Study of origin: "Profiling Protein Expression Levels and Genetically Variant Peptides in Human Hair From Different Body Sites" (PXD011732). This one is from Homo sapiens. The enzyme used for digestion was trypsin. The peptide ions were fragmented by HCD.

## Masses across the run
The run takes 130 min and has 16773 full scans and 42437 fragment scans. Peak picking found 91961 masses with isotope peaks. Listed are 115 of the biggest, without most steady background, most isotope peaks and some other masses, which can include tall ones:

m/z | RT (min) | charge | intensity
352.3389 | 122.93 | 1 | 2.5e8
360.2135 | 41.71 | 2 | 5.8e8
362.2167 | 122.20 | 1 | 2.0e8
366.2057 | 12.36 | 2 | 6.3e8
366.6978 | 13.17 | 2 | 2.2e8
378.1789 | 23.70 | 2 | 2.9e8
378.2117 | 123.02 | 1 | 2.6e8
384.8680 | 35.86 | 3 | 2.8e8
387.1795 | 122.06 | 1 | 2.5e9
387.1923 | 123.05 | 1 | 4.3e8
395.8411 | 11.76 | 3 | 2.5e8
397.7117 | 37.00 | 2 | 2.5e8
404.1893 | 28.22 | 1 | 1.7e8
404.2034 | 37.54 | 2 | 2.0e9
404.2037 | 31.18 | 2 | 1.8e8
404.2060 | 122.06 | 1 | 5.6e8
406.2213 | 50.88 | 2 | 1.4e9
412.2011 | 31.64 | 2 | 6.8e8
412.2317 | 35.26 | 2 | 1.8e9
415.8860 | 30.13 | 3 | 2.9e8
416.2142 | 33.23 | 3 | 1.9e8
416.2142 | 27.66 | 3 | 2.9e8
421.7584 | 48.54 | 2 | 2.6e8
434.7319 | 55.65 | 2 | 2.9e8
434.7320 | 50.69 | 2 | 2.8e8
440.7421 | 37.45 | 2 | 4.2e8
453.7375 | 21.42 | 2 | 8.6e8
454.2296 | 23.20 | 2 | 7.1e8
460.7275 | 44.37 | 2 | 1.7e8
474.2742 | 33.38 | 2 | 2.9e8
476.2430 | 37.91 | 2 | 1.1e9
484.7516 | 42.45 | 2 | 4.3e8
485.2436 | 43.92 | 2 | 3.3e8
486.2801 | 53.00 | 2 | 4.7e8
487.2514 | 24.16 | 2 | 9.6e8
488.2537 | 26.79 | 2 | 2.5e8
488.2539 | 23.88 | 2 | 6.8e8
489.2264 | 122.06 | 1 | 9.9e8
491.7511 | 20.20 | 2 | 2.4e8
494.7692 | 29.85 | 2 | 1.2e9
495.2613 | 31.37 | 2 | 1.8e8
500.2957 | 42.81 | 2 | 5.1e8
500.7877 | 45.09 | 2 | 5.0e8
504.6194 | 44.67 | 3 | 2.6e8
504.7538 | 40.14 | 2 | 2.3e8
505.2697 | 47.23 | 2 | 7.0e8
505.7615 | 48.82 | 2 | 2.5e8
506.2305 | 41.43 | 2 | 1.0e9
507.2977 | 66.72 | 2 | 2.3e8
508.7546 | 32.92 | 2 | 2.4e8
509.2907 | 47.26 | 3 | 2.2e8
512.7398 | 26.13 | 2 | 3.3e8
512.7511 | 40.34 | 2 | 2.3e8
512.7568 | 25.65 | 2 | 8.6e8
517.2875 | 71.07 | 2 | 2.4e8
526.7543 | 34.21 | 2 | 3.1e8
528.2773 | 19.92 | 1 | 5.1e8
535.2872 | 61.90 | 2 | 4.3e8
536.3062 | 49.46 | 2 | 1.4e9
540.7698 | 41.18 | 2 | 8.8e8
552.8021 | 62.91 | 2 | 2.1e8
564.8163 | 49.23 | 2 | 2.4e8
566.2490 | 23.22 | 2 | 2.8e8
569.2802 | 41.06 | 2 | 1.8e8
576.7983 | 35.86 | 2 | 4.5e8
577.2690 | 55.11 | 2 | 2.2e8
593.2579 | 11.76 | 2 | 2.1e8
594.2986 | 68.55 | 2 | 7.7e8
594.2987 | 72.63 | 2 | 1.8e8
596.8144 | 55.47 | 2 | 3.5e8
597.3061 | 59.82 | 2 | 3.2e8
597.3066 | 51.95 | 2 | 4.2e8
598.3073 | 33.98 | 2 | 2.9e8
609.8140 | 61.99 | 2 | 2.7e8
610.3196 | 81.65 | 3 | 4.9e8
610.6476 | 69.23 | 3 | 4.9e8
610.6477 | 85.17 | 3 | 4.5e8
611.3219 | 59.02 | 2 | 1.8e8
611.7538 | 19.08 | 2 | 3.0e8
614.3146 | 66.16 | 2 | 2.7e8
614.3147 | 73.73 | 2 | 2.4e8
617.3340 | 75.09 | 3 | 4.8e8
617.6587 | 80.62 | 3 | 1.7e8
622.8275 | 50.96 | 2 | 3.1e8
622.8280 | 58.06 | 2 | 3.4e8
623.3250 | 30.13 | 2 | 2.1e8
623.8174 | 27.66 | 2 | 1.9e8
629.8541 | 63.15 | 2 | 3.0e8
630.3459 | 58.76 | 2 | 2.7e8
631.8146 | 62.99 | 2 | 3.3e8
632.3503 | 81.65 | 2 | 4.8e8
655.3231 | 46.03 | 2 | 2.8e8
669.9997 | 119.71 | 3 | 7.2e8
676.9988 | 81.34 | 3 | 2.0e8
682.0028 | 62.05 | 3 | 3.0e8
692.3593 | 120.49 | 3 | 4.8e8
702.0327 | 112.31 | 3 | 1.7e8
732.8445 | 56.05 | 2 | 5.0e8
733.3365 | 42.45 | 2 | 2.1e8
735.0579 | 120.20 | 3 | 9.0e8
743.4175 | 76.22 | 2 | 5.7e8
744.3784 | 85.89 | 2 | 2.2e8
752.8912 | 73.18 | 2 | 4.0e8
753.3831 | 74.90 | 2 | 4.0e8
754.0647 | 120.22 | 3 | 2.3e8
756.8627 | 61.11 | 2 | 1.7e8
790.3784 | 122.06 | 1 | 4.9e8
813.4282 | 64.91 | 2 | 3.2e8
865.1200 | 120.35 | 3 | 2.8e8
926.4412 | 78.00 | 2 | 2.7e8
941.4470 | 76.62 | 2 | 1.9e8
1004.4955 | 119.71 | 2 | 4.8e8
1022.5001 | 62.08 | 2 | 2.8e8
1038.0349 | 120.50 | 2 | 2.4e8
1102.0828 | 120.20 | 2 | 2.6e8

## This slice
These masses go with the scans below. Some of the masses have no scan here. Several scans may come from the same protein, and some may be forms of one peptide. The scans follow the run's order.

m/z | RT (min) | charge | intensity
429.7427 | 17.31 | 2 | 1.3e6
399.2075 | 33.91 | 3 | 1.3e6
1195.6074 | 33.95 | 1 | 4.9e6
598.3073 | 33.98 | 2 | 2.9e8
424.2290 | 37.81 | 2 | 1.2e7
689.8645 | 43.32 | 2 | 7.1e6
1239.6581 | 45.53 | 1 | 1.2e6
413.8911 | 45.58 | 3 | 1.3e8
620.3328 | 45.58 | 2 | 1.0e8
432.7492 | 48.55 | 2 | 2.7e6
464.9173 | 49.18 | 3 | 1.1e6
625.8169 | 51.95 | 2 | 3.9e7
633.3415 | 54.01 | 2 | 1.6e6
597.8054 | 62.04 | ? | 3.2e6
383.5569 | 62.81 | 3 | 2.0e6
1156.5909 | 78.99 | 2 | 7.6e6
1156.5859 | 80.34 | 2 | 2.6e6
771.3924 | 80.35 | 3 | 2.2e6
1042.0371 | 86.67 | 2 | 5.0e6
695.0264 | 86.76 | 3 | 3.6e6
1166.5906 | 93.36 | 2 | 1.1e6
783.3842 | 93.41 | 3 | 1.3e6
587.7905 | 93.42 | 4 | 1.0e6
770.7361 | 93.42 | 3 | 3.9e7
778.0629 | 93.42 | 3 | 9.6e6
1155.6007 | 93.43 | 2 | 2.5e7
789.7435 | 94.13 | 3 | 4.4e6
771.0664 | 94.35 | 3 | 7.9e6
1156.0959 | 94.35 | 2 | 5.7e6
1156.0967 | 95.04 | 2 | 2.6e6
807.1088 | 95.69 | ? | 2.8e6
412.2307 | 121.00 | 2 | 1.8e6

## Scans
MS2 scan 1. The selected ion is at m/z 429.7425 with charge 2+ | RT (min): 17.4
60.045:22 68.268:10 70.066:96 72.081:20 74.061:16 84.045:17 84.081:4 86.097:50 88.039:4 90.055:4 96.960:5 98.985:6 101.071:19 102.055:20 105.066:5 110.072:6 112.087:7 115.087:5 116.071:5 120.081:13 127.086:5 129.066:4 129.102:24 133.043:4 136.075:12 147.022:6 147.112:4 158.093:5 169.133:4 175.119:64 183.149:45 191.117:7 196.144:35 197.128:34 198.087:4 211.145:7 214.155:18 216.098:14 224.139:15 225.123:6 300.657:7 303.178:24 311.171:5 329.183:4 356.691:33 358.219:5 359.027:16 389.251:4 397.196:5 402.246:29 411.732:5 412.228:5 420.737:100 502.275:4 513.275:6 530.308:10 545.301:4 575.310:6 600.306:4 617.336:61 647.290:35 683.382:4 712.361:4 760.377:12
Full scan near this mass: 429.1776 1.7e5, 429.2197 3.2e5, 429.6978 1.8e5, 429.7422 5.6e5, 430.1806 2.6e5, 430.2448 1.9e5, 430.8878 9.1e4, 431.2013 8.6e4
Peaks accounted for:
y1 +R	175.119
y2 +Q	303.178
y3 +V	402.246
y4 +Q	530.308
y5 +S	617.336
b3 +QLS	329.183
y1-17	158.093
y4-17	513.275
y5-17	600.306
y5-17^2	300.657
b2-18	224.139
b2-17	225.123
b3-18	311.171
a1	101.071
a2	214.155
precursor-18^2	420.737
internal-SQ-18	198.087
internal-SQ	216.098
immonium S	60.045
immonium V	72.081
immonium Q-17	84.045
immonium L/I	86.097
immonium R-17	112.087
Peptide: QLSQVQR
Confidence: 0.99

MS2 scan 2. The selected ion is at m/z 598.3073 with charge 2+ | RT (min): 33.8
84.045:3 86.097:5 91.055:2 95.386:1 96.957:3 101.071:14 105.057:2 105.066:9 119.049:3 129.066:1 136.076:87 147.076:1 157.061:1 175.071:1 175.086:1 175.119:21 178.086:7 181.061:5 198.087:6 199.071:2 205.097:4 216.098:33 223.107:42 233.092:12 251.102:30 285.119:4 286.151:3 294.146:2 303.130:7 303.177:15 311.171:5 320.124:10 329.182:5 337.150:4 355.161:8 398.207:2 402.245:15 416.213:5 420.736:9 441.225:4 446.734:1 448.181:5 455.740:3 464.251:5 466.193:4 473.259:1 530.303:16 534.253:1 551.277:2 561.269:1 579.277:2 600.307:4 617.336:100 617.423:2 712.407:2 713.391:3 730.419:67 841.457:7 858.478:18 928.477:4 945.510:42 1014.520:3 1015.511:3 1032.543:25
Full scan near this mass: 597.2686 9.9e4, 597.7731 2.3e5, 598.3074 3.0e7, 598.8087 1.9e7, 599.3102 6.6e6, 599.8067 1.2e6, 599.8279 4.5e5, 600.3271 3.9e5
Relative to scan 1, the neutral mass is about 337.13 Da heavier. Recurring here: that scan's y1, y2, y3, y4 and y5.
Peaks accounted for:
y1 +R	175.119
y2 +Q	303.177
y3 +V	402.245
y4 +Q	530.303
y5 +S	617.336
y6 +L	730.419
y7 +Q	858.478
y8 +S	945.510
y8^2	473.259
y9 +S	1032.543
b2 +YS	251.102
b4 +SQ	466.193
b5 +L	579.277
y2-17	286.151
y5-17	600.307
y6-18	712.407
y6-17	713.391
y7-17	841.457
y7-18^2	420.736
y8-17	928.477
y8-18^2	464.251
y9-17	1015.511
b2-18	233.092
b3-18	320.124
b4-18	448.181
b5-18	561.269
a2	223.107
internal-SS-28	147.076
internal-SS-18	157.061
internal-SS	175.071
internal-SQ-18	198.087
internal-SQ	216.098
internal-SSQ-18	285.119
internal-SSQ	303.130
internal-SQL-18	311.171
internal-SQL	329.182
internal-SSQL	416.213
immonium Q-17	84.045
immonium L/I	86.097
immonium Q	101.071
immonium Y	136.076
Peptide: YSSQLSQVQR
Confidence: 0.99

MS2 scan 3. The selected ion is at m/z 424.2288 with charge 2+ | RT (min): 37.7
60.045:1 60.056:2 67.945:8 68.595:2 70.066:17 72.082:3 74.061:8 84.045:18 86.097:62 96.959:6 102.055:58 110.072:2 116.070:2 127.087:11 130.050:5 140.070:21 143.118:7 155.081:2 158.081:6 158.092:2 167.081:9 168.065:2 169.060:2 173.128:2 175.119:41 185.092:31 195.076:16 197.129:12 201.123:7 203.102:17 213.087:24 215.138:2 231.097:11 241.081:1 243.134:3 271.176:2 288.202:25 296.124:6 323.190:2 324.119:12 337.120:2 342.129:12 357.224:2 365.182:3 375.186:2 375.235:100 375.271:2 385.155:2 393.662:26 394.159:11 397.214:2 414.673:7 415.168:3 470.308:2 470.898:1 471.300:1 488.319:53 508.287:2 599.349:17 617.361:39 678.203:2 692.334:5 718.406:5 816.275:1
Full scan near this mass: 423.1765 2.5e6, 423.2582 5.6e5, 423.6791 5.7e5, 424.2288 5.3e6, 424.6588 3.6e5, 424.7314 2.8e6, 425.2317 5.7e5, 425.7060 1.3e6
Peaks accounted for:
y1 +R	175.119
y2 +L	288.202
y3 +S	375.235
y4 +L	488.319
y5 +E	617.361
y6 +T	718.406
b2 +ET	231.097
y1-17	158.092
y2-17	271.176
y3-18	357.224
y4-18	470.308
y5-18	599.349
b2-18	213.087
b3-18	342.129
a1	102.055
a2	203.102
internal-LS-28	173.128
internal-LS	201.123
internal-EL-28	215.138
internal-EL	243.134
immonium S	60.045
immonium T	74.061
immonium E-18	84.045
immonium L/I	86.097
Peptide: ETELSLR
Confidence: 0.99

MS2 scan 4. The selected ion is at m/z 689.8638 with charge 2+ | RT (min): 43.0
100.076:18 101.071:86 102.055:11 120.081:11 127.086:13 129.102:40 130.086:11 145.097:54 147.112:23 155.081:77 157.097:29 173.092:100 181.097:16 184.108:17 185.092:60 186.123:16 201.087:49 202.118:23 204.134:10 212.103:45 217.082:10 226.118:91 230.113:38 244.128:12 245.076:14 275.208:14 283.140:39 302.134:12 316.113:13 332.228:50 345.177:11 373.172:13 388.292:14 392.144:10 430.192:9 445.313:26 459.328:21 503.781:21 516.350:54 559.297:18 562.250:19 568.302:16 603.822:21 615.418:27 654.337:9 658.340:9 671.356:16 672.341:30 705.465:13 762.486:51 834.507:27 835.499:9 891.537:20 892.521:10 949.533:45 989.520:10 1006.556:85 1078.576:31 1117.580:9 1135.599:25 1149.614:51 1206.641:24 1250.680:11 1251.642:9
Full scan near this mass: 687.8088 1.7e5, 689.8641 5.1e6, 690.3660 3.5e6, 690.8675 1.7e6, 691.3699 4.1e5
Peaks accounted for:
y1 +K	147.112
y2 +K	275.208
y3 +L	388.292
y7	892.521
y8 +N	1006.556
y8^2	503.781
y9 +E	1135.599
y9^2	568.302
y10 +A	1206.641
y10^2	603.822
b2 +TA	173.092
b3 +A	244.128
b4 +E	373.172
y1-18	129.102
y1-17	130.086
y9-18	1117.580
y9-18^2	559.297
b2-18	155.081
b3-18	226.118
a2	145.097
a4	345.177
immonium E	102.055
immonium F	120.081
Peptide: TAAENEFVT(+27.99)LKK
Confidence: 0.85

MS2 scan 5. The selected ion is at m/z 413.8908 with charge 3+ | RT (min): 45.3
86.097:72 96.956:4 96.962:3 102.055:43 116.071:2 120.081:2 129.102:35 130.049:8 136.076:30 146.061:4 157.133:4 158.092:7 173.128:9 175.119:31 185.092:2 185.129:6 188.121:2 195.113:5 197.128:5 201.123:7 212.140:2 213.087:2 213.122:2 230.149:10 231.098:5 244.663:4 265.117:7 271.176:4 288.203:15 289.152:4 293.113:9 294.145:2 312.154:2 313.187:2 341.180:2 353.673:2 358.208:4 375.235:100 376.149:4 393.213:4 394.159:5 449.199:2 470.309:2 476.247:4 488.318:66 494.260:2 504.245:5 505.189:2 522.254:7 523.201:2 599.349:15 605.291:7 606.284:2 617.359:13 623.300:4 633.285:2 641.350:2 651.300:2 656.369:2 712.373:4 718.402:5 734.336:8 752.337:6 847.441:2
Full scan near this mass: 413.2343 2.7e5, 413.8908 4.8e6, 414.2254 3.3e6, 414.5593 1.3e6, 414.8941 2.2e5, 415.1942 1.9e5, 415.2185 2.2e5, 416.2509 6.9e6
Compared with scan 3, this peptide measures about 392.21 Da heavier. Recurring here: scan 3's y1, y2, y3, y4, y5 and y6. Shifted by that mass: that scan's b2 to 623.300 (b5 here).
Peaks accounted for:
y1 +R	175.119
y2 +L	288.203
y3 +S	375.235
y3^2	188.121
y4 +L	488.318
y4^2	244.663
y5 +E	617.359
y6 +T	718.402
y7 +E	847.441
b2 +TK	230.149
b3 +Y	393.213
b4 +E	522.254
b5 +T	623.300
b5^2	312.154
b6 +E	752.337
y1-17	158.092
y2-17	271.176
y3-17	358.208
y4-18	470.309
y5-18	599.349
b2-18	212.140
b2-17	213.122
b4-18	504.245
b5-18	605.291
b5-17	606.284
b6-18	734.336
a4	494.260
internal-LS-28	173.128
internal-LS	201.123
internal-ET-18	213.087
internal-ET	231.098
internal-YE-28	265.117
internal-YE	293.113
internal-YET-18	376.149
internal-YET	394.159
internal-YETE	523.201
immonium L/I	86.097
immonium E	102.055
immonium Y	136.076
Peptide: TKYETELSLR
Confidence: 0.95

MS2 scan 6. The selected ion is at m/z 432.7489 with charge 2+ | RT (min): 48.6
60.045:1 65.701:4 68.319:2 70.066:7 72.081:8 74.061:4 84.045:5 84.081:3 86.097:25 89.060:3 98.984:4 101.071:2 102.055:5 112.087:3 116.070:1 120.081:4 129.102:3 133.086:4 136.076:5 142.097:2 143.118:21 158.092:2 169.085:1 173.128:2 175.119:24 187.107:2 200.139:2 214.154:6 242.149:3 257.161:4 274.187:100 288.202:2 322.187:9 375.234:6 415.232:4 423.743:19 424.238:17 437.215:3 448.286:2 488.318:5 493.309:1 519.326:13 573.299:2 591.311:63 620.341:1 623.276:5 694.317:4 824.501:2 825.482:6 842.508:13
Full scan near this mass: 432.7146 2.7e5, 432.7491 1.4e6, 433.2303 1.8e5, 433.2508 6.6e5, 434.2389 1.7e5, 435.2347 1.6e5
Peaks accounted for:
y1 +R	175.119
y2 +V	274.187
b5	591.311
y1-17	158.092
y2-17	257.161
b5-18	573.299
precursor-18^2	423.743
precursor-17^2	424.238
immonium S	60.045
immonium V	72.081
immonium K-17	84.081
immonium L/I	86.097
immonium R-17	112.087
immonium F	120.081
Peptide: KFLSDVR
Confidence: 0.55
Runners-up: QLVEVVR and a sodium ion in place of a proton (+21.982 Da), position not fixed by the fragments [0.05]
The fragments do not clearly separate these candidates.

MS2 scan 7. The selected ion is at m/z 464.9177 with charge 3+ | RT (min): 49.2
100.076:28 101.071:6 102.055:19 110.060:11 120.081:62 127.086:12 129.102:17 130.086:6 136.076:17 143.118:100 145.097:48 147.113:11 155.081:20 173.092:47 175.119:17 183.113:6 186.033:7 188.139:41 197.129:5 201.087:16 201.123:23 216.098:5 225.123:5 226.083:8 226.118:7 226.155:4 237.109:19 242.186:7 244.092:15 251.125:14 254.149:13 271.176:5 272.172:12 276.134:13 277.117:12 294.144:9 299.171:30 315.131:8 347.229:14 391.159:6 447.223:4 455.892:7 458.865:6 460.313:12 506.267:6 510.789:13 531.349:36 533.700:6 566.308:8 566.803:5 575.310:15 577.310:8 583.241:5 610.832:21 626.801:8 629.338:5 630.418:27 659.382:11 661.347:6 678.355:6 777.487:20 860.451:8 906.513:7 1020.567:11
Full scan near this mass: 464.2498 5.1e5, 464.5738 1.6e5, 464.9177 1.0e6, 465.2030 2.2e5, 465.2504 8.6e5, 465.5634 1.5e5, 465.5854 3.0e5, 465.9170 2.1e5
Peaks accounted for: -
Peptide: unassigned

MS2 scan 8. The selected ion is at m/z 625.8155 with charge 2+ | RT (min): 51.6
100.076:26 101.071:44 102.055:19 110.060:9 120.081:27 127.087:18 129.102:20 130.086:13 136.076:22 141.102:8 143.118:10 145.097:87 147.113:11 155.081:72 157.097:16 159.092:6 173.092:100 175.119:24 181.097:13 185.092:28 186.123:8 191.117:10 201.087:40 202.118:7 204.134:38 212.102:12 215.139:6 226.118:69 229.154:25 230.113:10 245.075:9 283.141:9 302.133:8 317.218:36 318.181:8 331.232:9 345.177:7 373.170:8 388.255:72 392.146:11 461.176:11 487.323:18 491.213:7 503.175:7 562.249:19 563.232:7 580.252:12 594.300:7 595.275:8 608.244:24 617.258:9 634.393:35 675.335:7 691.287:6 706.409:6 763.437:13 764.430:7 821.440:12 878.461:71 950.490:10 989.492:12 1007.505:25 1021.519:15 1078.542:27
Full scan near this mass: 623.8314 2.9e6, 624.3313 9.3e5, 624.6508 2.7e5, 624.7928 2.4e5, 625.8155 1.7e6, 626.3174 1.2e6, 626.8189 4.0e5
Compared with scan 4, the neutral mass is about 128.10 Da lighter. Shared peaks include that scan's b2, b4 and y1. Moved by the same mass: that scan's y8 to 878.461 (y7 here), y9 to 1007.505 (y8 here), y10 to 1078.542 (y9 here).
Peaks accounted for:
y1 +K	147.113
y7	878.461
y8 +E	1007.505
y9 +A	1078.542
b2 +TA	173.092
b4 +AE	373.170
y1-18	129.102
y1-17	130.086
y8-18	989.492
b2-18	155.081
b3-18	226.118
a2	145.097
a4	345.177
immonium E	102.055
immonium F	120.081
Peptide: TAAENEFVT(+27.99)LK
Confidence: 0.80

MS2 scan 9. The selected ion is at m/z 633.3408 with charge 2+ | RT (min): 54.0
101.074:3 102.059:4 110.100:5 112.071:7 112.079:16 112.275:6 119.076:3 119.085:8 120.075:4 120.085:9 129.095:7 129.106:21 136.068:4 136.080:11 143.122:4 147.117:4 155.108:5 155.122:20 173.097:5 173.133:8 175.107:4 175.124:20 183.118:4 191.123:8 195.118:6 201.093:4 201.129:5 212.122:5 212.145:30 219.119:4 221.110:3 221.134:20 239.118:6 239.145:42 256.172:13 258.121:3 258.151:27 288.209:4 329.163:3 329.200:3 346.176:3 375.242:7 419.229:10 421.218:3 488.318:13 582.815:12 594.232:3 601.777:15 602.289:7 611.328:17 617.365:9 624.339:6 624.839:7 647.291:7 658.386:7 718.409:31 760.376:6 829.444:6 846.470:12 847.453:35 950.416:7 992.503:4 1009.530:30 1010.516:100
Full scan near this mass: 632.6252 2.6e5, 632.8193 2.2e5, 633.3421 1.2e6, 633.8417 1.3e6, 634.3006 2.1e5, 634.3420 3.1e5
Peaks accounted for:
y4	488.318
y5 +E	617.365
y6 +T	718.409
y7 +E	847.453
y8 +Y	1010.516
b3 +(+26.02)-TKY	419.229
y7-18	829.444
y8-18	992.503
precursor-18^2	624.339
precursor-18^2 M+1	624.839
Peptide: (+26.02)-TKYETELSLR
Confidence: 0.40

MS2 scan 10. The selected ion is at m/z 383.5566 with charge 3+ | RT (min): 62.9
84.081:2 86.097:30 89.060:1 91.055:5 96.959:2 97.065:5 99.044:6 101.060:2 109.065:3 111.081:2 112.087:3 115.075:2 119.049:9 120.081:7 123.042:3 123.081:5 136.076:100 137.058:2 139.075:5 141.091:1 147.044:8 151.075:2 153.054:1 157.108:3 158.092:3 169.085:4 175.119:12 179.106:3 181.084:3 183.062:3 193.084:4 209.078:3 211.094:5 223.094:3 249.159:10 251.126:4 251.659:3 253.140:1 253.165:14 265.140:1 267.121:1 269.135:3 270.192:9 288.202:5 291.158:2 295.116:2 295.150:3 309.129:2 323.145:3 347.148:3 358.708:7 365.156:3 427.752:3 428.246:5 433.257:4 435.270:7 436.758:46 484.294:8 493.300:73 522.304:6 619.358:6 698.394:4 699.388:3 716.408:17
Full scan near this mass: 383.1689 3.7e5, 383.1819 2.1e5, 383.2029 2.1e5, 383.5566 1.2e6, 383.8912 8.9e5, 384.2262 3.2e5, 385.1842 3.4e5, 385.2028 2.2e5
Peaks accounted for:
y1 +R	175.119
y2 +L	288.202
y3 +F	435.270
y4 +S	522.304
y5 +P	619.358
y6 +P	716.408
y6^2	358.708
y7^2 +R	436.758
y8^2 +L	493.300
b3 +YLR	433.257
y1-18	157.108
y1-17	158.092
y2-18	270.192
y4-17^2	253.140
y6-18	698.394
y6-17	699.388
y7-18^2	427.752
y7-17^2	428.246
y8-18^2	484.294
a2	249.159
immonium L/I	86.097
immonium R-17	112.087
immonium F	120.081
immonium Y	136.076
Peptide: YLRPPSFLR
Confidence: 0.99

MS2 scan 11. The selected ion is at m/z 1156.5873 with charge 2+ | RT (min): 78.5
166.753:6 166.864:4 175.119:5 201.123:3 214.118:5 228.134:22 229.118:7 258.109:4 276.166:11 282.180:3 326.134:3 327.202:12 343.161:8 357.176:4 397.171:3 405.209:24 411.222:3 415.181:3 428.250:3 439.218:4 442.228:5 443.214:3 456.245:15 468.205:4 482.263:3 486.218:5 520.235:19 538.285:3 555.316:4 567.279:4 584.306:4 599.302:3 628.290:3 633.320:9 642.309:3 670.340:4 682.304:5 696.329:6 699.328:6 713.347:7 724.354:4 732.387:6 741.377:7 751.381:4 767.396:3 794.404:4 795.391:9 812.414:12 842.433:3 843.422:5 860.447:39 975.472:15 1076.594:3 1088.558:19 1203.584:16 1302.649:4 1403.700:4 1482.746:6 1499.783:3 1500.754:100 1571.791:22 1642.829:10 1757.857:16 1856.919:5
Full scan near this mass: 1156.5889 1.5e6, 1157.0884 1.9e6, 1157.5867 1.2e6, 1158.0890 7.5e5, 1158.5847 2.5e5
Peaks accounted for:
y1 +R	175.119
y2 +T	276.166
y3 +E	405.209
y4 +N(+0.98)	520.235
y5 +L	633.320
y6 +V	732.387
y7 +Q	860.447
y8 +N(+0.98)	975.472
y9 +L	1088.558
y10 +D	1203.584
y11 +V	1302.649
y12 +T	1403.700
y13 +P	1500.754
y14 +A	1571.791
y15 +A	1642.829
y16 +D	1757.857
y17 +V	1856.919
b2 +LN	228.134
b3 +V	327.202
b4 +E	456.245
b5 +V	555.316
b6 +D	670.340
b7 +A	741.377
b8 +A	812.414
y7-18	842.433
y7-17	843.422
y13-18	1482.746
b4-17	439.218
b5-17	538.285
b7-17	724.354
b8-18	794.404
b8-17	795.391
a4	428.250
internal-TV	201.123
internal-NV	214.118
internal-VE	229.118
internal-DAA	258.109
internal-NVE	343.161
internal-LN(+0.98)Q	357.176
internal-EVDA	415.181
internal-NVEV	442.228
internal-VEVD	443.214
Peptide: LNVEVDAAPTVDLN(+0.98)QVLN(+0.98)ETR
Confidence: 0.99

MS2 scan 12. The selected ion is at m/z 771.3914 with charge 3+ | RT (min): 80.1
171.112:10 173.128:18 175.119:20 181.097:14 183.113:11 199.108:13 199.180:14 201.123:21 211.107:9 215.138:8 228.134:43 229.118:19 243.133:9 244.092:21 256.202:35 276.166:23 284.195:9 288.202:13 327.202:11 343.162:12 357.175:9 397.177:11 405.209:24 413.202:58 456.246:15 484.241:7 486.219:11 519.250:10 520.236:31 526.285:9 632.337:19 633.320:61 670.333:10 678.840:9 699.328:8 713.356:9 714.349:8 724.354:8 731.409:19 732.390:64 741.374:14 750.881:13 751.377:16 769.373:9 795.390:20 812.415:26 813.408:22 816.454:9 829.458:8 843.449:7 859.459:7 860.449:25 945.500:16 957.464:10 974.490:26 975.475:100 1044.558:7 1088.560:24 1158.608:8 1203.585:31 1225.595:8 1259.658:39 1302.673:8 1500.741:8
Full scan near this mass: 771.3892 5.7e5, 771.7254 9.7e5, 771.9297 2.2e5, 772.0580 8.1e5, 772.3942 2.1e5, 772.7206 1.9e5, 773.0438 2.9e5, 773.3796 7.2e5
The same neutral mass as scan 11, at another charge, but 2 min later. Recurring here: that scan's y4, y5, y6, y7, y8, y9, y10 and y13.
Peaks accounted for:
y1 +R	175.119
y2 +T	276.166
y3 +E	405.209
y4 +N(+0.98)	520.236
y5 +L	633.320
y6 +V	732.390
y7 +Q	860.449
y8 +N(+0.98)	975.475
y9 +L	1088.560
y10 +D	1203.585
y13 +PTV	1500.741
y13^2	750.881
b2 +LN	228.134
b3 +V	327.202
b4 +E	456.246
b6 +VD	670.333
b7 +A	741.374
b8 +A	812.415
y8-18	957.464
y15-17^2	813.408
b2-17	211.107
b7-17	724.354
b8-17	795.390
internal-PT-28	171.112
internal-TV-28	173.128
internal-PT-18	181.097
internal-TV-18	183.113
internal-PT	199.108
internal-TV	201.123
internal-VE	229.118
internal-N(+0.98)Q	244.092
internal-NVE	343.162
internal-LN(+0.98)Q	357.175
internal-PTVD	413.202
internal-PTVDL	526.285
y13^2 M+1	751.377
Peptide: LNVEVDAAPTVDLN(+0.98)QVLN(+0.98)ETR
Confidence: 0.95

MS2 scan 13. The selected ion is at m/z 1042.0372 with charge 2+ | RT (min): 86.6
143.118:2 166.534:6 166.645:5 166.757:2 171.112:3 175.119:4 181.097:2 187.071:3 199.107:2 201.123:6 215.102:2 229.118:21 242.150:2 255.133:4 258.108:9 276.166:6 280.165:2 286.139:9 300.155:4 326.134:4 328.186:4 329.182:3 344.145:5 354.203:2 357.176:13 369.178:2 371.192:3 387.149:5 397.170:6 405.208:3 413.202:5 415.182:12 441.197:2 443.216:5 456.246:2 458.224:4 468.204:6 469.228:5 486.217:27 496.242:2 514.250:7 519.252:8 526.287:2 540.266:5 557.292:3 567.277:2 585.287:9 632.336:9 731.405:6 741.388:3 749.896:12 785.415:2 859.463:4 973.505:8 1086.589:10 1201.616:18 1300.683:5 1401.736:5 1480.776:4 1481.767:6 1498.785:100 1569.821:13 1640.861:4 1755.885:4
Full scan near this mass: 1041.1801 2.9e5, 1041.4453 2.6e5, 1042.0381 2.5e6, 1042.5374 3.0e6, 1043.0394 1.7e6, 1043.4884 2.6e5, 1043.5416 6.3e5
Relative to scan 12, the neutral mass is about 229.09 Da lighter. Recurring here: that scan's y1, y2 and y3. Shifted by that mass: scan 12's y9 to 859.463 (y7 here).
Peaks accounted for:
y1 +R	175.119
y2 +T	276.166
y3 +E	405.208
y4 +N	519.252
y5 +L	632.336
y6 +V	731.405
y7 +Q	859.463
y8 +N	973.505
y9 +L	1086.589
y10 +D	1201.616
y11 +V	1300.683
y12 +T	1401.736
y13 +P	1498.785
y13^2	749.896
y14 +A	1569.821
y14^2	785.415
y15 +A	1640.861
y16 +D	1755.885
b2 +VE	229.118
b3 +V	328.186
b4 +D	443.216
b5 +A	514.250
b6 +A	585.287
y13-18	1480.776
y13-17	1481.767
y13-17^2	741.388
b5-18	496.242
b6-18	567.277
a2	201.123
a6	557.292
internal-PT-28	171.112
internal-PT-18	181.097
internal-DA	187.071
internal-PT	199.107
internal-VD	215.102
internal-DAA	258.108
internal-VDA	286.139
internal-EVD-18	326.134
internal-EVD	344.145
internal-LNE	357.176
internal-PTVD	413.202
internal-EVDA	415.182
internal-VLNE	456.246
internal-LNET	458.224
internal-PTVDL	526.287
Peptide: VEVDAAPTVDLNQVLNETR
Confidence: 0.99

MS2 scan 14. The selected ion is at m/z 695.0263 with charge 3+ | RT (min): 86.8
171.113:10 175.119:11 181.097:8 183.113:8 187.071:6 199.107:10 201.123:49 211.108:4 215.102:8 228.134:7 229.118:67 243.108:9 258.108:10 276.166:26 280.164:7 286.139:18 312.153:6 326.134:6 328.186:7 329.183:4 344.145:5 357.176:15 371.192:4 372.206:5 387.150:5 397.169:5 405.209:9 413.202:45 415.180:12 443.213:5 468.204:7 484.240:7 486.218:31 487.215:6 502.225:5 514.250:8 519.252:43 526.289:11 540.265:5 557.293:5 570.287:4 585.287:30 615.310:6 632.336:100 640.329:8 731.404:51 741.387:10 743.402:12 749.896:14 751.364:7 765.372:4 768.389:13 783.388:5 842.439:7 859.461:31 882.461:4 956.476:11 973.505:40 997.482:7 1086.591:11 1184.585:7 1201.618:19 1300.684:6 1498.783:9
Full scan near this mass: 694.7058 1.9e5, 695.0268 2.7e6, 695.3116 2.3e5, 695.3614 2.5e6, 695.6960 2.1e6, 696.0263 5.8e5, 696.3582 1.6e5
Same neutral mass as scan 13, in a different charge state and at about the same time. Shared peaks include that scan's y6, y7, y8, y9, y10, y11, y13 and y13^2.
Peaks accounted for:
y1 +R	175.119
y2 +T	276.166
y3 +E	405.209
y4 +N	519.252
y5 +L	632.336
y6 +V	731.404
y7 +Q	859.461
y8 +N	973.505
y9 +L	1086.591
y10 +D	1201.618
y11 +V	1300.684
y13 +PT	1498.783
y13^2	749.896
b2 +VE	229.118
b3 +V	328.186
b4 +D	443.213
b5 +A	514.250
b6 +A	585.287
b8 +PT	783.388
b9 +V	882.461
b10 +D	997.482
y4-17	502.225
y5-17	615.310
y7-17	842.439
y8-17	956.476
y10-17	1184.585
y13-17^2	741.387
b2-18	211.108
b8-18	765.372
a2	201.123
a6	557.293
internal-PT-28	171.113
internal-PT-18	181.097
internal-DA	187.071
internal-PT	199.107
internal-VD	215.102
internal-LN	228.134
internal-NQ	243.108
internal-DAA	258.108
internal-VDA	286.139
internal-EVD-18	326.134
internal-EVD	344.145
internal-LNE	357.176
internal-PTVD	413.202
internal-EVDA	415.180
internal-PTVDL	526.289
internal-PTVDLN	640.329
Peptide: VEVDAAPTVDLNQVLNETR
Confidence: 0.99

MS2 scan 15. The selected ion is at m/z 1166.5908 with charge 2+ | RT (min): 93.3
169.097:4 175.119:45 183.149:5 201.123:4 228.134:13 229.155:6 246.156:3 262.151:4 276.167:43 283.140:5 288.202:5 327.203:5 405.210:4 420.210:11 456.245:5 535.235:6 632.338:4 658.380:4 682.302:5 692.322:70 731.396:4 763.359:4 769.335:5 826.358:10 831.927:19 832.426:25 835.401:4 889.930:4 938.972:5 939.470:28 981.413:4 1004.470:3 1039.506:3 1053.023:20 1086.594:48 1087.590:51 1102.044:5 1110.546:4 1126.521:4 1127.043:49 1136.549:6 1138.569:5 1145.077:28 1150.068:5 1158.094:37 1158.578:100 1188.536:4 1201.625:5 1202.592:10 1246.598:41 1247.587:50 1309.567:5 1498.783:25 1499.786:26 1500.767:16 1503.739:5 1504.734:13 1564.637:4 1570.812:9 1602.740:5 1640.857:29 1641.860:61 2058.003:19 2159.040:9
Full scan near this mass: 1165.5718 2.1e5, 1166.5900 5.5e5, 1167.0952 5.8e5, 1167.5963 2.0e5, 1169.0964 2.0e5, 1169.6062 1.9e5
Compared with scan 11, this peptide measures about 20.01 Da heavier. Shared peaks include that scan's b2, b3, b4, y1, y2 and y3.
Peaks accounted for:
y1 +R	175.119
y2 +T	276.167
y3 +E	405.210
y5 +LN	632.338
y6 +V	731.396
y9 +LNQ	1086.594
y10 +D	1201.625
y13 +PTV	1498.783
y15 +AA	1640.857
y17^2 +VD(+21.98)	938.972
y19^2 +VE	1053.023
b2 +LN	228.134
b3 +V	327.203
b4 +E	456.245
b6 +VD(+21.98)	692.322
b7 +A	763.359
b12	1246.598
y9 M+1	1087.590
y13 M+1	1499.786
Peptide: LNVEVDAAPTVDLNQVLNETR + a sodium ion in place of a proton (+21.982 Da) (site open)
Confidence: 0.90

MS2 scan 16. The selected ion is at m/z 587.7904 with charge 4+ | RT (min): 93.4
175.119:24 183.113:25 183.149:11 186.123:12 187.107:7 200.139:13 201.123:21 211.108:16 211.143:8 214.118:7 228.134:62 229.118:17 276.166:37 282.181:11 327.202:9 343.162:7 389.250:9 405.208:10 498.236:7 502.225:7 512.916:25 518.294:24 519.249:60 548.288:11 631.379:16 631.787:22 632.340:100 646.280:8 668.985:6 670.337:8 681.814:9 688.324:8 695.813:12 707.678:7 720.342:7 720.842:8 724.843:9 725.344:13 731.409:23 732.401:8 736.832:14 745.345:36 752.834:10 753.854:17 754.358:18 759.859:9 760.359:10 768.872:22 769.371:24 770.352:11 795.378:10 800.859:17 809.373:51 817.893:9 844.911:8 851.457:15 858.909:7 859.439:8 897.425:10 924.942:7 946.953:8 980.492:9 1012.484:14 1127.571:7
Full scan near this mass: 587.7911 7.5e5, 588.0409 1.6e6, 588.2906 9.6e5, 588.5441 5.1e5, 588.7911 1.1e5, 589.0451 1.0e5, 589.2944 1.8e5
Compared with scan 15, this peptide measures about 15.97 Da heavier. Recurring here: that scan's b2, b3, y1, y2, y3, y5 and y6. Moved by the same mass, divided by the ion's charge: scan 15's y17^2 to 946.953.
Peaks accounted for:
y1 +R	175.119
y2 +T	276.166
y3 +E	405.208
y4 +N	519.249
y5 +L	632.340
y6 +V	731.409
y12^2	720.342
y13^2 +P	768.872
y16^2 +DAA	897.425
y17^2 +V	946.953
b2 +LN	228.134
b3 +V	327.202
b6 +EVD	670.337
y4-17	502.225
y13-18^2	759.859
y13-17^2	760.359
b2-17	211.108
a2	200.139
internal-TV-18	183.113
internal-NV-28	186.123
internal-TV	201.123
internal-NV	214.118
internal-VE	229.118
internal-NVE	343.162
y12^2 M+1	720.842
y13^2 M+1	769.371
Peptide: LNVEVDAAPTVDLNQVLNETR with a calcium ion in place of two protons (+37.947 Da); the site is not settled
Confidence: 0.90

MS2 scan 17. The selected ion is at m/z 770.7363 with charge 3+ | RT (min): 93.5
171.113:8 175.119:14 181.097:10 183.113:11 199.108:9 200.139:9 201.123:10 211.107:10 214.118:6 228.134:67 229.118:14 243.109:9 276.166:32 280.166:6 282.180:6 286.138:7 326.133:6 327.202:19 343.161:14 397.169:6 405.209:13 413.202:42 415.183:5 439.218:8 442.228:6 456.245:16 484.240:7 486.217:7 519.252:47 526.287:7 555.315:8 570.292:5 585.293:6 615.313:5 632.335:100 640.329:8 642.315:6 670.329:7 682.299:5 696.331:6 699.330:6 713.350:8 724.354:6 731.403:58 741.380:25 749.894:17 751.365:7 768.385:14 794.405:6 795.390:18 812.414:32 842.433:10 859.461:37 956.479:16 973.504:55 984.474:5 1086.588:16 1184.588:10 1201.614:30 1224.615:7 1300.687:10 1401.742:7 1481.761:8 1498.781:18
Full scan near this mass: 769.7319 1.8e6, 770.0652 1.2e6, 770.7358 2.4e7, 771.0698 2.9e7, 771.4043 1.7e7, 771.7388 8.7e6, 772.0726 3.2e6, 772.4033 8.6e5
Compared with scan 12, the neutral mass is about 1.97 Da lighter. The peaks in common include that scan's b2, b3, b4, b7, b8, y1, y2 and y3. Shifted by that mass, divided by the ion's charge: that scan's y8 to 973.504, y9 to 1086.588, y10 to 1201.614, y13 to 1498.781, y13^2 to 749.894.
Peaks accounted for:
y1 +R	175.119
y2 +T	276.166
y3 +E	405.209
y4 +N	519.252
y5 +L	632.335
y6 +V	731.403
y7 +Q	859.461
y8 +N	973.504
y9 +L	1086.588
y10 +D	1201.614
y11 +V	1300.687
y12 +T	1401.742
y13 +P	1498.781
y13^2	749.894
b2 +LN	228.134
b3 +V	327.202
b4 +E	456.245
b5 +V	555.315
b7 +DA	741.380
b8 +A	812.414
b12	1224.615
y5-17	615.313
y7-17	842.433
y8-17	956.479
y10-17	1184.588
y13-17	1481.761
b2-17	211.107
b4-17	439.218
b7-17	724.354
b8-18	794.405
b8-17	795.390
a2	200.139
internal-PT-28	171.113
internal-PT-18	181.097
internal-TV-18	183.113
internal-PT	199.108
internal-TV	201.123
internal-NV	214.118
internal-VE	229.118
internal-NQ	243.109
internal-VDA	286.138
internal-NVE	343.161
internal-PTVD	413.202
internal-EVDA	415.183
internal-NVEV	442.228
internal-PTVDL	526.287
internal-PTVDLN	640.329
Peptide: LNVEVDAAPTVDLNQVLNETR
Confidence: 0.99

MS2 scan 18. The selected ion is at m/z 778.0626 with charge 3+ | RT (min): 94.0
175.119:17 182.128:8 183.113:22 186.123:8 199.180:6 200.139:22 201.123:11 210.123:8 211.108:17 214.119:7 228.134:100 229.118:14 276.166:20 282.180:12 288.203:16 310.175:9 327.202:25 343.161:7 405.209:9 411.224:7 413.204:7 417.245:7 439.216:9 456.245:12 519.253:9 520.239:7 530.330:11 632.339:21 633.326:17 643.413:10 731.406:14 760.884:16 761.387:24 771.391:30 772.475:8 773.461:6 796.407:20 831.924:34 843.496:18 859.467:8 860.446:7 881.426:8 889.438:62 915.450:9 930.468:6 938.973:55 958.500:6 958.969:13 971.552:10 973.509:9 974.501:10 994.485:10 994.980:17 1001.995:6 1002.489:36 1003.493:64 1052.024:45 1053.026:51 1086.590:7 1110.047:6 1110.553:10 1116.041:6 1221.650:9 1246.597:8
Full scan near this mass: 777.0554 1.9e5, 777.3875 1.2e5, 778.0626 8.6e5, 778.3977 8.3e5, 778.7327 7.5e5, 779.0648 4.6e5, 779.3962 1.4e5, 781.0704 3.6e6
Same neutral mass as scan 15, in a different charge state. A modification may sit on another residue here, which would move the fragments between the two sites. The peaks in common include that scan's y1, y2, y3, y5, y6, y9, y17^2 and y19^2.
Peaks accounted for:
y1 +R	175.119
y2 +T	276.166
y3 +E	405.209
y4 +N	519.253
y5 +L	632.339
y6 +V	731.406
y7 +Q	859.467
y8 +N	973.509
y9 +L	1086.590
y13^2	760.884
y14^2 +A	796.407
y15^2 +A	831.924
y16^2 +D	889.438
y17^2 +V	938.973
y18^2 +E	1003.493
y19^2 +V	1053.026
y20^2 +N	1110.047
b2 +LN	228.134
b3 +V	327.202
b4 +E	456.245
b12	1246.597
y17-17^2	930.468
y18-18^2	994.485
y18-17^2	994.980
b2-18	210.123
b2-17	211.108
b3-17	310.175
b4-17	439.216
a2	200.139
internal-TV-18	183.113
internal-NV-28	186.123
internal-TV	201.123
internal-NV	214.119
internal-VE	229.118
internal-NVE	343.161
y13^2 M+1	761.387
y20^2 M+1	1110.553
Peptide: LNVEVDAAPTVDLNQVLNETR plus a sodium ion in place of a proton (+21.982 Da), site not determined
Confidence: 0.90

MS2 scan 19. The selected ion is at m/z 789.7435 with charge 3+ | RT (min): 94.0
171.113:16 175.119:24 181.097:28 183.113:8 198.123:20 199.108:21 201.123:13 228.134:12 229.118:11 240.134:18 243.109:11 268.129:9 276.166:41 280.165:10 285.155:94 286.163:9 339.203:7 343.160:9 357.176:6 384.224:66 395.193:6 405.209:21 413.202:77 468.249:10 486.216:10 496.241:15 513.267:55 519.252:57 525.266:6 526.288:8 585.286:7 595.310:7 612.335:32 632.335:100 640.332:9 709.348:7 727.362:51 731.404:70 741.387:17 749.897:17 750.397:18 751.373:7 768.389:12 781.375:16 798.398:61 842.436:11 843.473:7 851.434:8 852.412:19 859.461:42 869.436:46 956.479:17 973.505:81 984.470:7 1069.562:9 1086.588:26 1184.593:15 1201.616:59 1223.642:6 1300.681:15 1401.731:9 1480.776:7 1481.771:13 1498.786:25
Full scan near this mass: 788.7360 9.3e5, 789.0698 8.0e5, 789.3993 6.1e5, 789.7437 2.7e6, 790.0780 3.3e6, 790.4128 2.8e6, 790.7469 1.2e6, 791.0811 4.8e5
Compared with scan 17, this peptide measures about 57.02 Da heavier. Shared peaks include that scan's y7, y8, y9, y10, y11, y12, y13 and y13^2. Moved by the same mass: that scan's b2 to 285.155, b3 to 384.224, b4 to 513.267, b5 to 612.335, b7 to 798.398.
Peaks accounted for:
y1 +R	175.119
y2 +T	276.166
y3 +E	405.209
y4 +N	519.252
y5 +L	632.335
y6 +V	731.404
y7 +Q	859.461
y8 +N	973.505
y9 +L	1086.588
y10 +D	1201.616
y11 +V	1300.681
y12 +T	1401.731
y13 +P	1498.786
y13^2	749.897
b1 +(+57.02)-L	171.113
b2 +N	285.155
b3 +V	384.224
b4 +E	513.267
b5 +V	612.335
b6 +D	727.362
b7 +A	798.398
b8 +A	869.436
y7-17	842.436
y8-17	956.479
y9-17	1069.562
y10-17	1184.593
y13-18	1480.776
y13-17	1481.771
y13-17^2	741.387
b2-17	268.129
b4-17	496.241
b5-17	595.310
b6-18	709.348
b7-17	781.375
b8-17	852.412
internal-PT-18	181.097
internal-TV-18	183.113
internal-PT	199.108
internal-TV	201.123
internal-LN	228.134
internal-VE	229.118
internal-AAP	240.134
internal-NQ	243.109
internal-NVE	343.160
internal-LNE	357.176
internal-PTVD	413.202
internal-PTVDL	526.288
internal-PTVDLN	640.332
y13^2 M+1	750.397
Peptide: (+57.02)-LNVEVDAAPTVDLNQVLNETR
Confidence: 0.85

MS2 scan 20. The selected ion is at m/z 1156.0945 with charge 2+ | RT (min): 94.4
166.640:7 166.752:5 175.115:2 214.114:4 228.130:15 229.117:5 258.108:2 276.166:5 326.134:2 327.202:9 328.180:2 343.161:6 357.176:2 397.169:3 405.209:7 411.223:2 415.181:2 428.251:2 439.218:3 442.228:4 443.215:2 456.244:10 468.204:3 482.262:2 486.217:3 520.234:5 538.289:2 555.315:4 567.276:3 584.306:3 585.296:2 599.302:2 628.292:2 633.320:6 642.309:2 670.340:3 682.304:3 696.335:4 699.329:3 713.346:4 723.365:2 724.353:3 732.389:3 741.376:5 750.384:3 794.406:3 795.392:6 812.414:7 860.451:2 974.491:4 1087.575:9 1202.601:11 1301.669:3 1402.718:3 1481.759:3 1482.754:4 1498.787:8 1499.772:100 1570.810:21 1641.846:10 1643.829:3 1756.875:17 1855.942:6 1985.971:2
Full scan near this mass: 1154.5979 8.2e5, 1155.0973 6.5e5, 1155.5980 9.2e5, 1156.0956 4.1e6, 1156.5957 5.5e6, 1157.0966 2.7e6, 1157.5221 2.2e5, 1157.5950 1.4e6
Relative to scan 12, this peptide measures about 0.98 Da lighter. Shared peaks include that scan's b7, b8, y2, y3, y4, y5, y6 and y7. Shifted by that mass, divided by the ion's charge: scan 12's y8 to 974.491, y9 to 1087.575, y10 to 1202.601, y13 to 1499.772, y13^2 to 750.384.
Peaks accounted for:
y2 +TR	276.166
y3 +E	405.209
y4 +N(+0.98)	520.234
y5 +L	633.320
y6 +V	732.389
y7 +Q	860.451
y8 +N	974.491
y9 +L	1087.575
y10 +D	1202.601
y11 +V	1301.669
y12 +T	1402.718
y13 +P	1499.772
y13^2	750.384
y14 +A	1570.810
y15 +A	1641.846
y16 +D	1756.875
y17 +V	1855.942
b3 +LNV	327.202
b4 +E	456.244
b5 +V	555.315
b6 +D	670.340
b7 +A	741.376
b8 +A	812.414
y13-18	1481.759
y13-17	1482.754
b4-17	439.218
b5-17	538.289
b7-18	723.365
b7-17	724.353
b8-18	794.406
b8-17	795.392
a4	428.251
internal-VE	229.117
internal-DAA	258.108
internal-NVE	343.161
internal-VDAA	357.176
internal-EVDA	415.181
internal-NVEV	442.228
internal-VEVD	443.215
Peptide: LNVEVDAAPTVDLNQVLN(+0.98)ETR
Confidence: 0.99

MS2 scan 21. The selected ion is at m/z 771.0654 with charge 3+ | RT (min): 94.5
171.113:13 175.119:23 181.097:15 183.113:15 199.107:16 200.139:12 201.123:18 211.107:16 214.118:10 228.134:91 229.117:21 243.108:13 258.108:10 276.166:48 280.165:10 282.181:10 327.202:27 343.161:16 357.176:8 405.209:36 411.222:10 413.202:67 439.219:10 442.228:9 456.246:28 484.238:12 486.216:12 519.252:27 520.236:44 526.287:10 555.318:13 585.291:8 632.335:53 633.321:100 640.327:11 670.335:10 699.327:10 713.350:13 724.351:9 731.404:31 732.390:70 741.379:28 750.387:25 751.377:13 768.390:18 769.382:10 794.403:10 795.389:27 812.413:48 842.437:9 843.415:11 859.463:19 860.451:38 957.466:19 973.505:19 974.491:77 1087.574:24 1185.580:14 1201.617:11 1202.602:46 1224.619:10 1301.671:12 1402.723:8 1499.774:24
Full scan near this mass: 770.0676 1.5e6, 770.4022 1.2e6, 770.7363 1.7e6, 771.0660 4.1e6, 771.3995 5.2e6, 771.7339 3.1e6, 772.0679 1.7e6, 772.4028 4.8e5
The same neutral mass as scan 20, at another charge and at about the same time. Shared peaks include scan 20's y7, y8, y9, y10, y11, y12, y13 and y13^2.
Peaks accounted for:
y1 +R	175.119
y2 +T	276.166
y3 +E	405.209
y4 +N(+0.98)	520.236
y5 +L	633.321
y6 +V	732.390
y7 +Q	860.451
y8 +N	974.491
y9 +L	1087.574
y10 +D	1202.602
y11 +V	1301.671
y12 +T	1402.723
y13 +P	1499.774
y13^2	750.387
b2 +LN	228.134
b3 +V	327.202
b4 +E	456.246
b5 +V	555.318
b6 +D	670.335
b7 +A	741.379
b8 +A	812.413
b12	1224.619
y7-18	842.437
y7-17	843.415
y8-17	957.466
y10-17	1185.580
b2-17	211.107
b4-17	439.219
b7-17	724.351
b8-18	794.403
b8-17	795.389
a2	200.139
internal-PT-28	171.113
internal-PT-18	181.097
internal-TV-18	183.113
internal-PT	199.107
internal-TV	201.123
internal-NV	214.118
internal-VE	229.117
internal-NQ	243.108
internal-DAA	258.108
internal-NVE	343.161
internal-VDAA	357.176
internal-PTVD	413.202
internal-NVEV	442.228
internal-PTVDL	526.287
internal-PTVDLN	640.327
Peptide: LNVEVDAAPTVDLNQVLN(+0.98)ETR
Confidence: 0.95

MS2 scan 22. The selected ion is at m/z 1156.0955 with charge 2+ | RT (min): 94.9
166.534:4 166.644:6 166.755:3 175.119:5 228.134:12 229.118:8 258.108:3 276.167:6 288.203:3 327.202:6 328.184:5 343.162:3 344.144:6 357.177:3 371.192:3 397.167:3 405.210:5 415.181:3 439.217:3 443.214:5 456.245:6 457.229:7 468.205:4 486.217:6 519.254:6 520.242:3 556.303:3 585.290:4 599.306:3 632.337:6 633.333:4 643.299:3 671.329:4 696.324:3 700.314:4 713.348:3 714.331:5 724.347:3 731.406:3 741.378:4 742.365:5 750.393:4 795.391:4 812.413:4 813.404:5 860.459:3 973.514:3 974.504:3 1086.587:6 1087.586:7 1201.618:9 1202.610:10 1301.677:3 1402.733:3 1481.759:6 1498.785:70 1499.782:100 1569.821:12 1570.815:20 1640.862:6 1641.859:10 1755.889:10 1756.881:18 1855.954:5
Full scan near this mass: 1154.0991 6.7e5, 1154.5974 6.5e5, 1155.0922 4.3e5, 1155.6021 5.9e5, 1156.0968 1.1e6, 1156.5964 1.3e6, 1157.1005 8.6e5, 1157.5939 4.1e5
Same precursor as scan 20. A modification may sit on another residue here, which would move the fragments between the two sites. Shared peaks include scan 20's y11, y12, y13, y13^2, y14, y15, y16 and y17.
Peaks accounted for:
y1 +R	175.119
y2 +T	276.167
y3 +E	405.210
y4 +N	519.254
y5 +L	632.337
y6 +V	731.406
y7 +Q(+0.98)	860.459
y8 +N	974.504
y9 +L	1087.586
y10 +D	1202.610
y11 +V	1301.677
y12 +T	1402.733
y13 +P	1499.782
y13^2	750.393
y14 +A	1570.815
y15 +A	1641.859
y16 +D	1756.881
y17 +V	1855.954
b2 +LN	228.134
b3 +V	327.202
b4 +E	456.245
b7 +VDA	741.378
b8 +A	812.413
y13-18	1481.759
b4-17	439.217
b7-17	724.347
b8-17	795.391
internal-VE	229.118
internal-DAA	258.108
internal-NVE	343.162
internal-LNQ(+0.98)	357.177
internal-VEVD	443.214
Peptide: LNVEVDAAPTVDLNQ(+0.98)VLNETR
Confidence: 0.80
Runners-up: LNVEVDAAPTVDLN(+0.98)QVLNETR [0.15]
The fragments leave the site open.

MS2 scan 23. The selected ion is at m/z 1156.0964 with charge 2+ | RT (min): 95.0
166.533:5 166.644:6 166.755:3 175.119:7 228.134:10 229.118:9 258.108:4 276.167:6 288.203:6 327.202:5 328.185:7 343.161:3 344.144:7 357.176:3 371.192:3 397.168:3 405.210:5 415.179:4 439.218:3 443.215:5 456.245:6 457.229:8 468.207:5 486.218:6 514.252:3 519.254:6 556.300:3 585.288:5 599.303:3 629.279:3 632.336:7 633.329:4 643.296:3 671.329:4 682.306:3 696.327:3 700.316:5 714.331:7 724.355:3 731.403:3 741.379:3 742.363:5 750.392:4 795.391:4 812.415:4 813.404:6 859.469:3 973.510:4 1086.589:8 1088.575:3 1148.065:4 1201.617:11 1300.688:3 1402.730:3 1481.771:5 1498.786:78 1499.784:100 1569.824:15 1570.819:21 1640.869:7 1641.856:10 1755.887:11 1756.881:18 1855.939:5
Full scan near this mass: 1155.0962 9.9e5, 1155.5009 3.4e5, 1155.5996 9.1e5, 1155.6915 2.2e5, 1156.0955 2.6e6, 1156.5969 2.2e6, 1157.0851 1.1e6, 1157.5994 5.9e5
Same neutral mass as scan 21, at another charge. A modification may sit on another residue here, which would move the fragments between the two sites. The peaks in common include scan 21's y1, y2 and y3.
Peaks accounted for:
y1 +R	175.119
y2 +T	276.167
y3 +E	405.210
y4 +N	519.254
y5 +L	632.336
y6 +V	731.403
y7 +Q	859.469
y8 +N	973.510
y9 +L	1086.589
y10 +D	1201.617
y11 +V	1300.688
y13 +PT	1498.786
y14 +A	1569.824
y15 +A	1640.869
y16 +D	1755.887
b2 +LN(+0.98)	229.118
b3 +V	328.185
b4 +E	457.229
b5 +V	556.300
b6 +D	671.329
b7 +A	742.363
b8 +A	813.404
y13-17	1481.771
y13-17^2	741.379
y15-17^2	812.415
b4-18	439.218
b7-18	724.355
b8-18	795.391
internal-LN	228.134
internal-DAA	258.108
internal-VLN	327.202
internal-DLN	343.161
internal-N(+0.98)VE	344.144
internal-LNE	357.176
internal-EVDA	415.179
internal-N(+0.98)VEV	443.215
internal-VLNE	456.245
y13 M+1	1499.784
y14 M+1	1570.819
y16 M+1	1756.881
Peptide: LN(+0.98)VEVDAAPTVDLNQVLNETR
Confidence: 0.75

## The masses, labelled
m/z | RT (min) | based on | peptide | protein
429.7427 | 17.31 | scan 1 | QLSQVQR | KRT33A (or a close relative)
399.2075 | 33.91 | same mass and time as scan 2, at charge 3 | YSSQLSQVQR | KRT33A (or a close relative)
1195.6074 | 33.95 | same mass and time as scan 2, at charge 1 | YSSQLSQVQR | KRT33A (or a close relative)
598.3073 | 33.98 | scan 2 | YSSQLSQVQR | KRT33A (or a close relative)
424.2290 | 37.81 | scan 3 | ETELSLR | KRT33A (or a close relative)
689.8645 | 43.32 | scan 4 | TAAENEFVT(+27.99)LKK | KRT6A (or a close relative)
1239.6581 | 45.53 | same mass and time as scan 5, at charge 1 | TKYETELSLR | KRT33A (or a close relative)
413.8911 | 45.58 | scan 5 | TKYETELSLR | KRT33A (or a close relative)
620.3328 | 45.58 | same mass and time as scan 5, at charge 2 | TKYETELSLR | KRT33A (or a close relative)
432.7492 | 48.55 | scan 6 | KFLSDVR (uncertain) | -
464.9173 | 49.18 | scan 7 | no label | -
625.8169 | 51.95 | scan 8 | TAAENEFVT(+27.99)LK (uncertain) | KRT6A (or a close relative), if the peptide is right
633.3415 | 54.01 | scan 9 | (+26.02)-TKYETELSLR (only a guess) | KRT33A (or a close relative), if the peptide is right
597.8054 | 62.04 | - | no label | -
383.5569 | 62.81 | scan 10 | YLRPPSFLR | CRYAB
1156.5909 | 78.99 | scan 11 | LNVEVDAAPTVDLN(+0.98)QVLN(+0.98)ETR | KRT33A (or a close relative)
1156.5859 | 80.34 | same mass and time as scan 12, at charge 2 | LNVEVDAAPTVDLN(+0.98)QVLN(+0.98)ETR | KRT33A (or a close relative)
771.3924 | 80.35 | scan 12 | LNVEVDAAPTVDLN(+0.98)QVLN(+0.98)ETR | KRT33A (or a close relative)
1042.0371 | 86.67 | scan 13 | VEVDAAPTVDLNQVLNETR | KRT33A (or a close relative)
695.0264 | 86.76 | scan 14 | VEVDAAPTVDLNQVLNETR | KRT33A (or a close relative)
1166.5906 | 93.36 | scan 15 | LNVEVDAAPTVDLNQVLNETR, carrying a sodium ion in place of a proton (+21.982 Da) at an undetermined site | KRT33A (or a close relative)
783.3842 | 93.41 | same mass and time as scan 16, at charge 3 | LNVEVDAAPTVDLNQVLNETR, carrying a calcium ion in place of two protons (+37.947 Da) at an undetermined site | KRT33A (or a close relative)
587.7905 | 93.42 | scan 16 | LNVEVDAAPTVDLNQVLNETR and a calcium ion in place of two protons (+37.947 Da), position not fixed by the fragments | KRT33A (or a close relative)
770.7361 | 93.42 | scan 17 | LNVEVDAAPTVDLNQVLNETR | KRT33A (or a close relative)
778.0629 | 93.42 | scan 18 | LNVEVDAAPTVDLNQVLNETR and a sodium ion in place of a proton (+21.982 Da), position not fixed by the fragments | KRT33A (or a close relative)
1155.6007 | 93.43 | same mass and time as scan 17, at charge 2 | LNVEVDAAPTVDLNQVLNETR | KRT33A (or a close relative)
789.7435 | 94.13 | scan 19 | (+57.02)-LNVEVDAAPTVDLNQVLNETR | KRT33A (or a close relative)
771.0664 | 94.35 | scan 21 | LNVEVDAAPTVDLNQVLN(+0.98)ETR | KRT33A (or a close relative)
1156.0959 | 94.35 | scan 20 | LNVEVDAAPTVDLNQVLN(+0.98)ETR | KRT33A (or a close relative)
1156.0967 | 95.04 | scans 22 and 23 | LNVEVDAAPTVDLNQ(+0.98)VLNETR (site uncertain) | KRT33A (or a close relative)
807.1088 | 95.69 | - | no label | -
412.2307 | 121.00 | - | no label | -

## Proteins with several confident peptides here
- Scans 1, 2, 3, 5, 11, 12, 13, 14, 15, 16, 17, 18, 19, 20, 21 and 22: 6 peptides of Keratin, type I cuticular Ha3-I (KRT33A, O76009). These scans cover residues 143-152, 209-229 and 307-316 of its 404 residues. 2 of the peptides could also come from a close relative. Scans 9 and 23 may belong here too.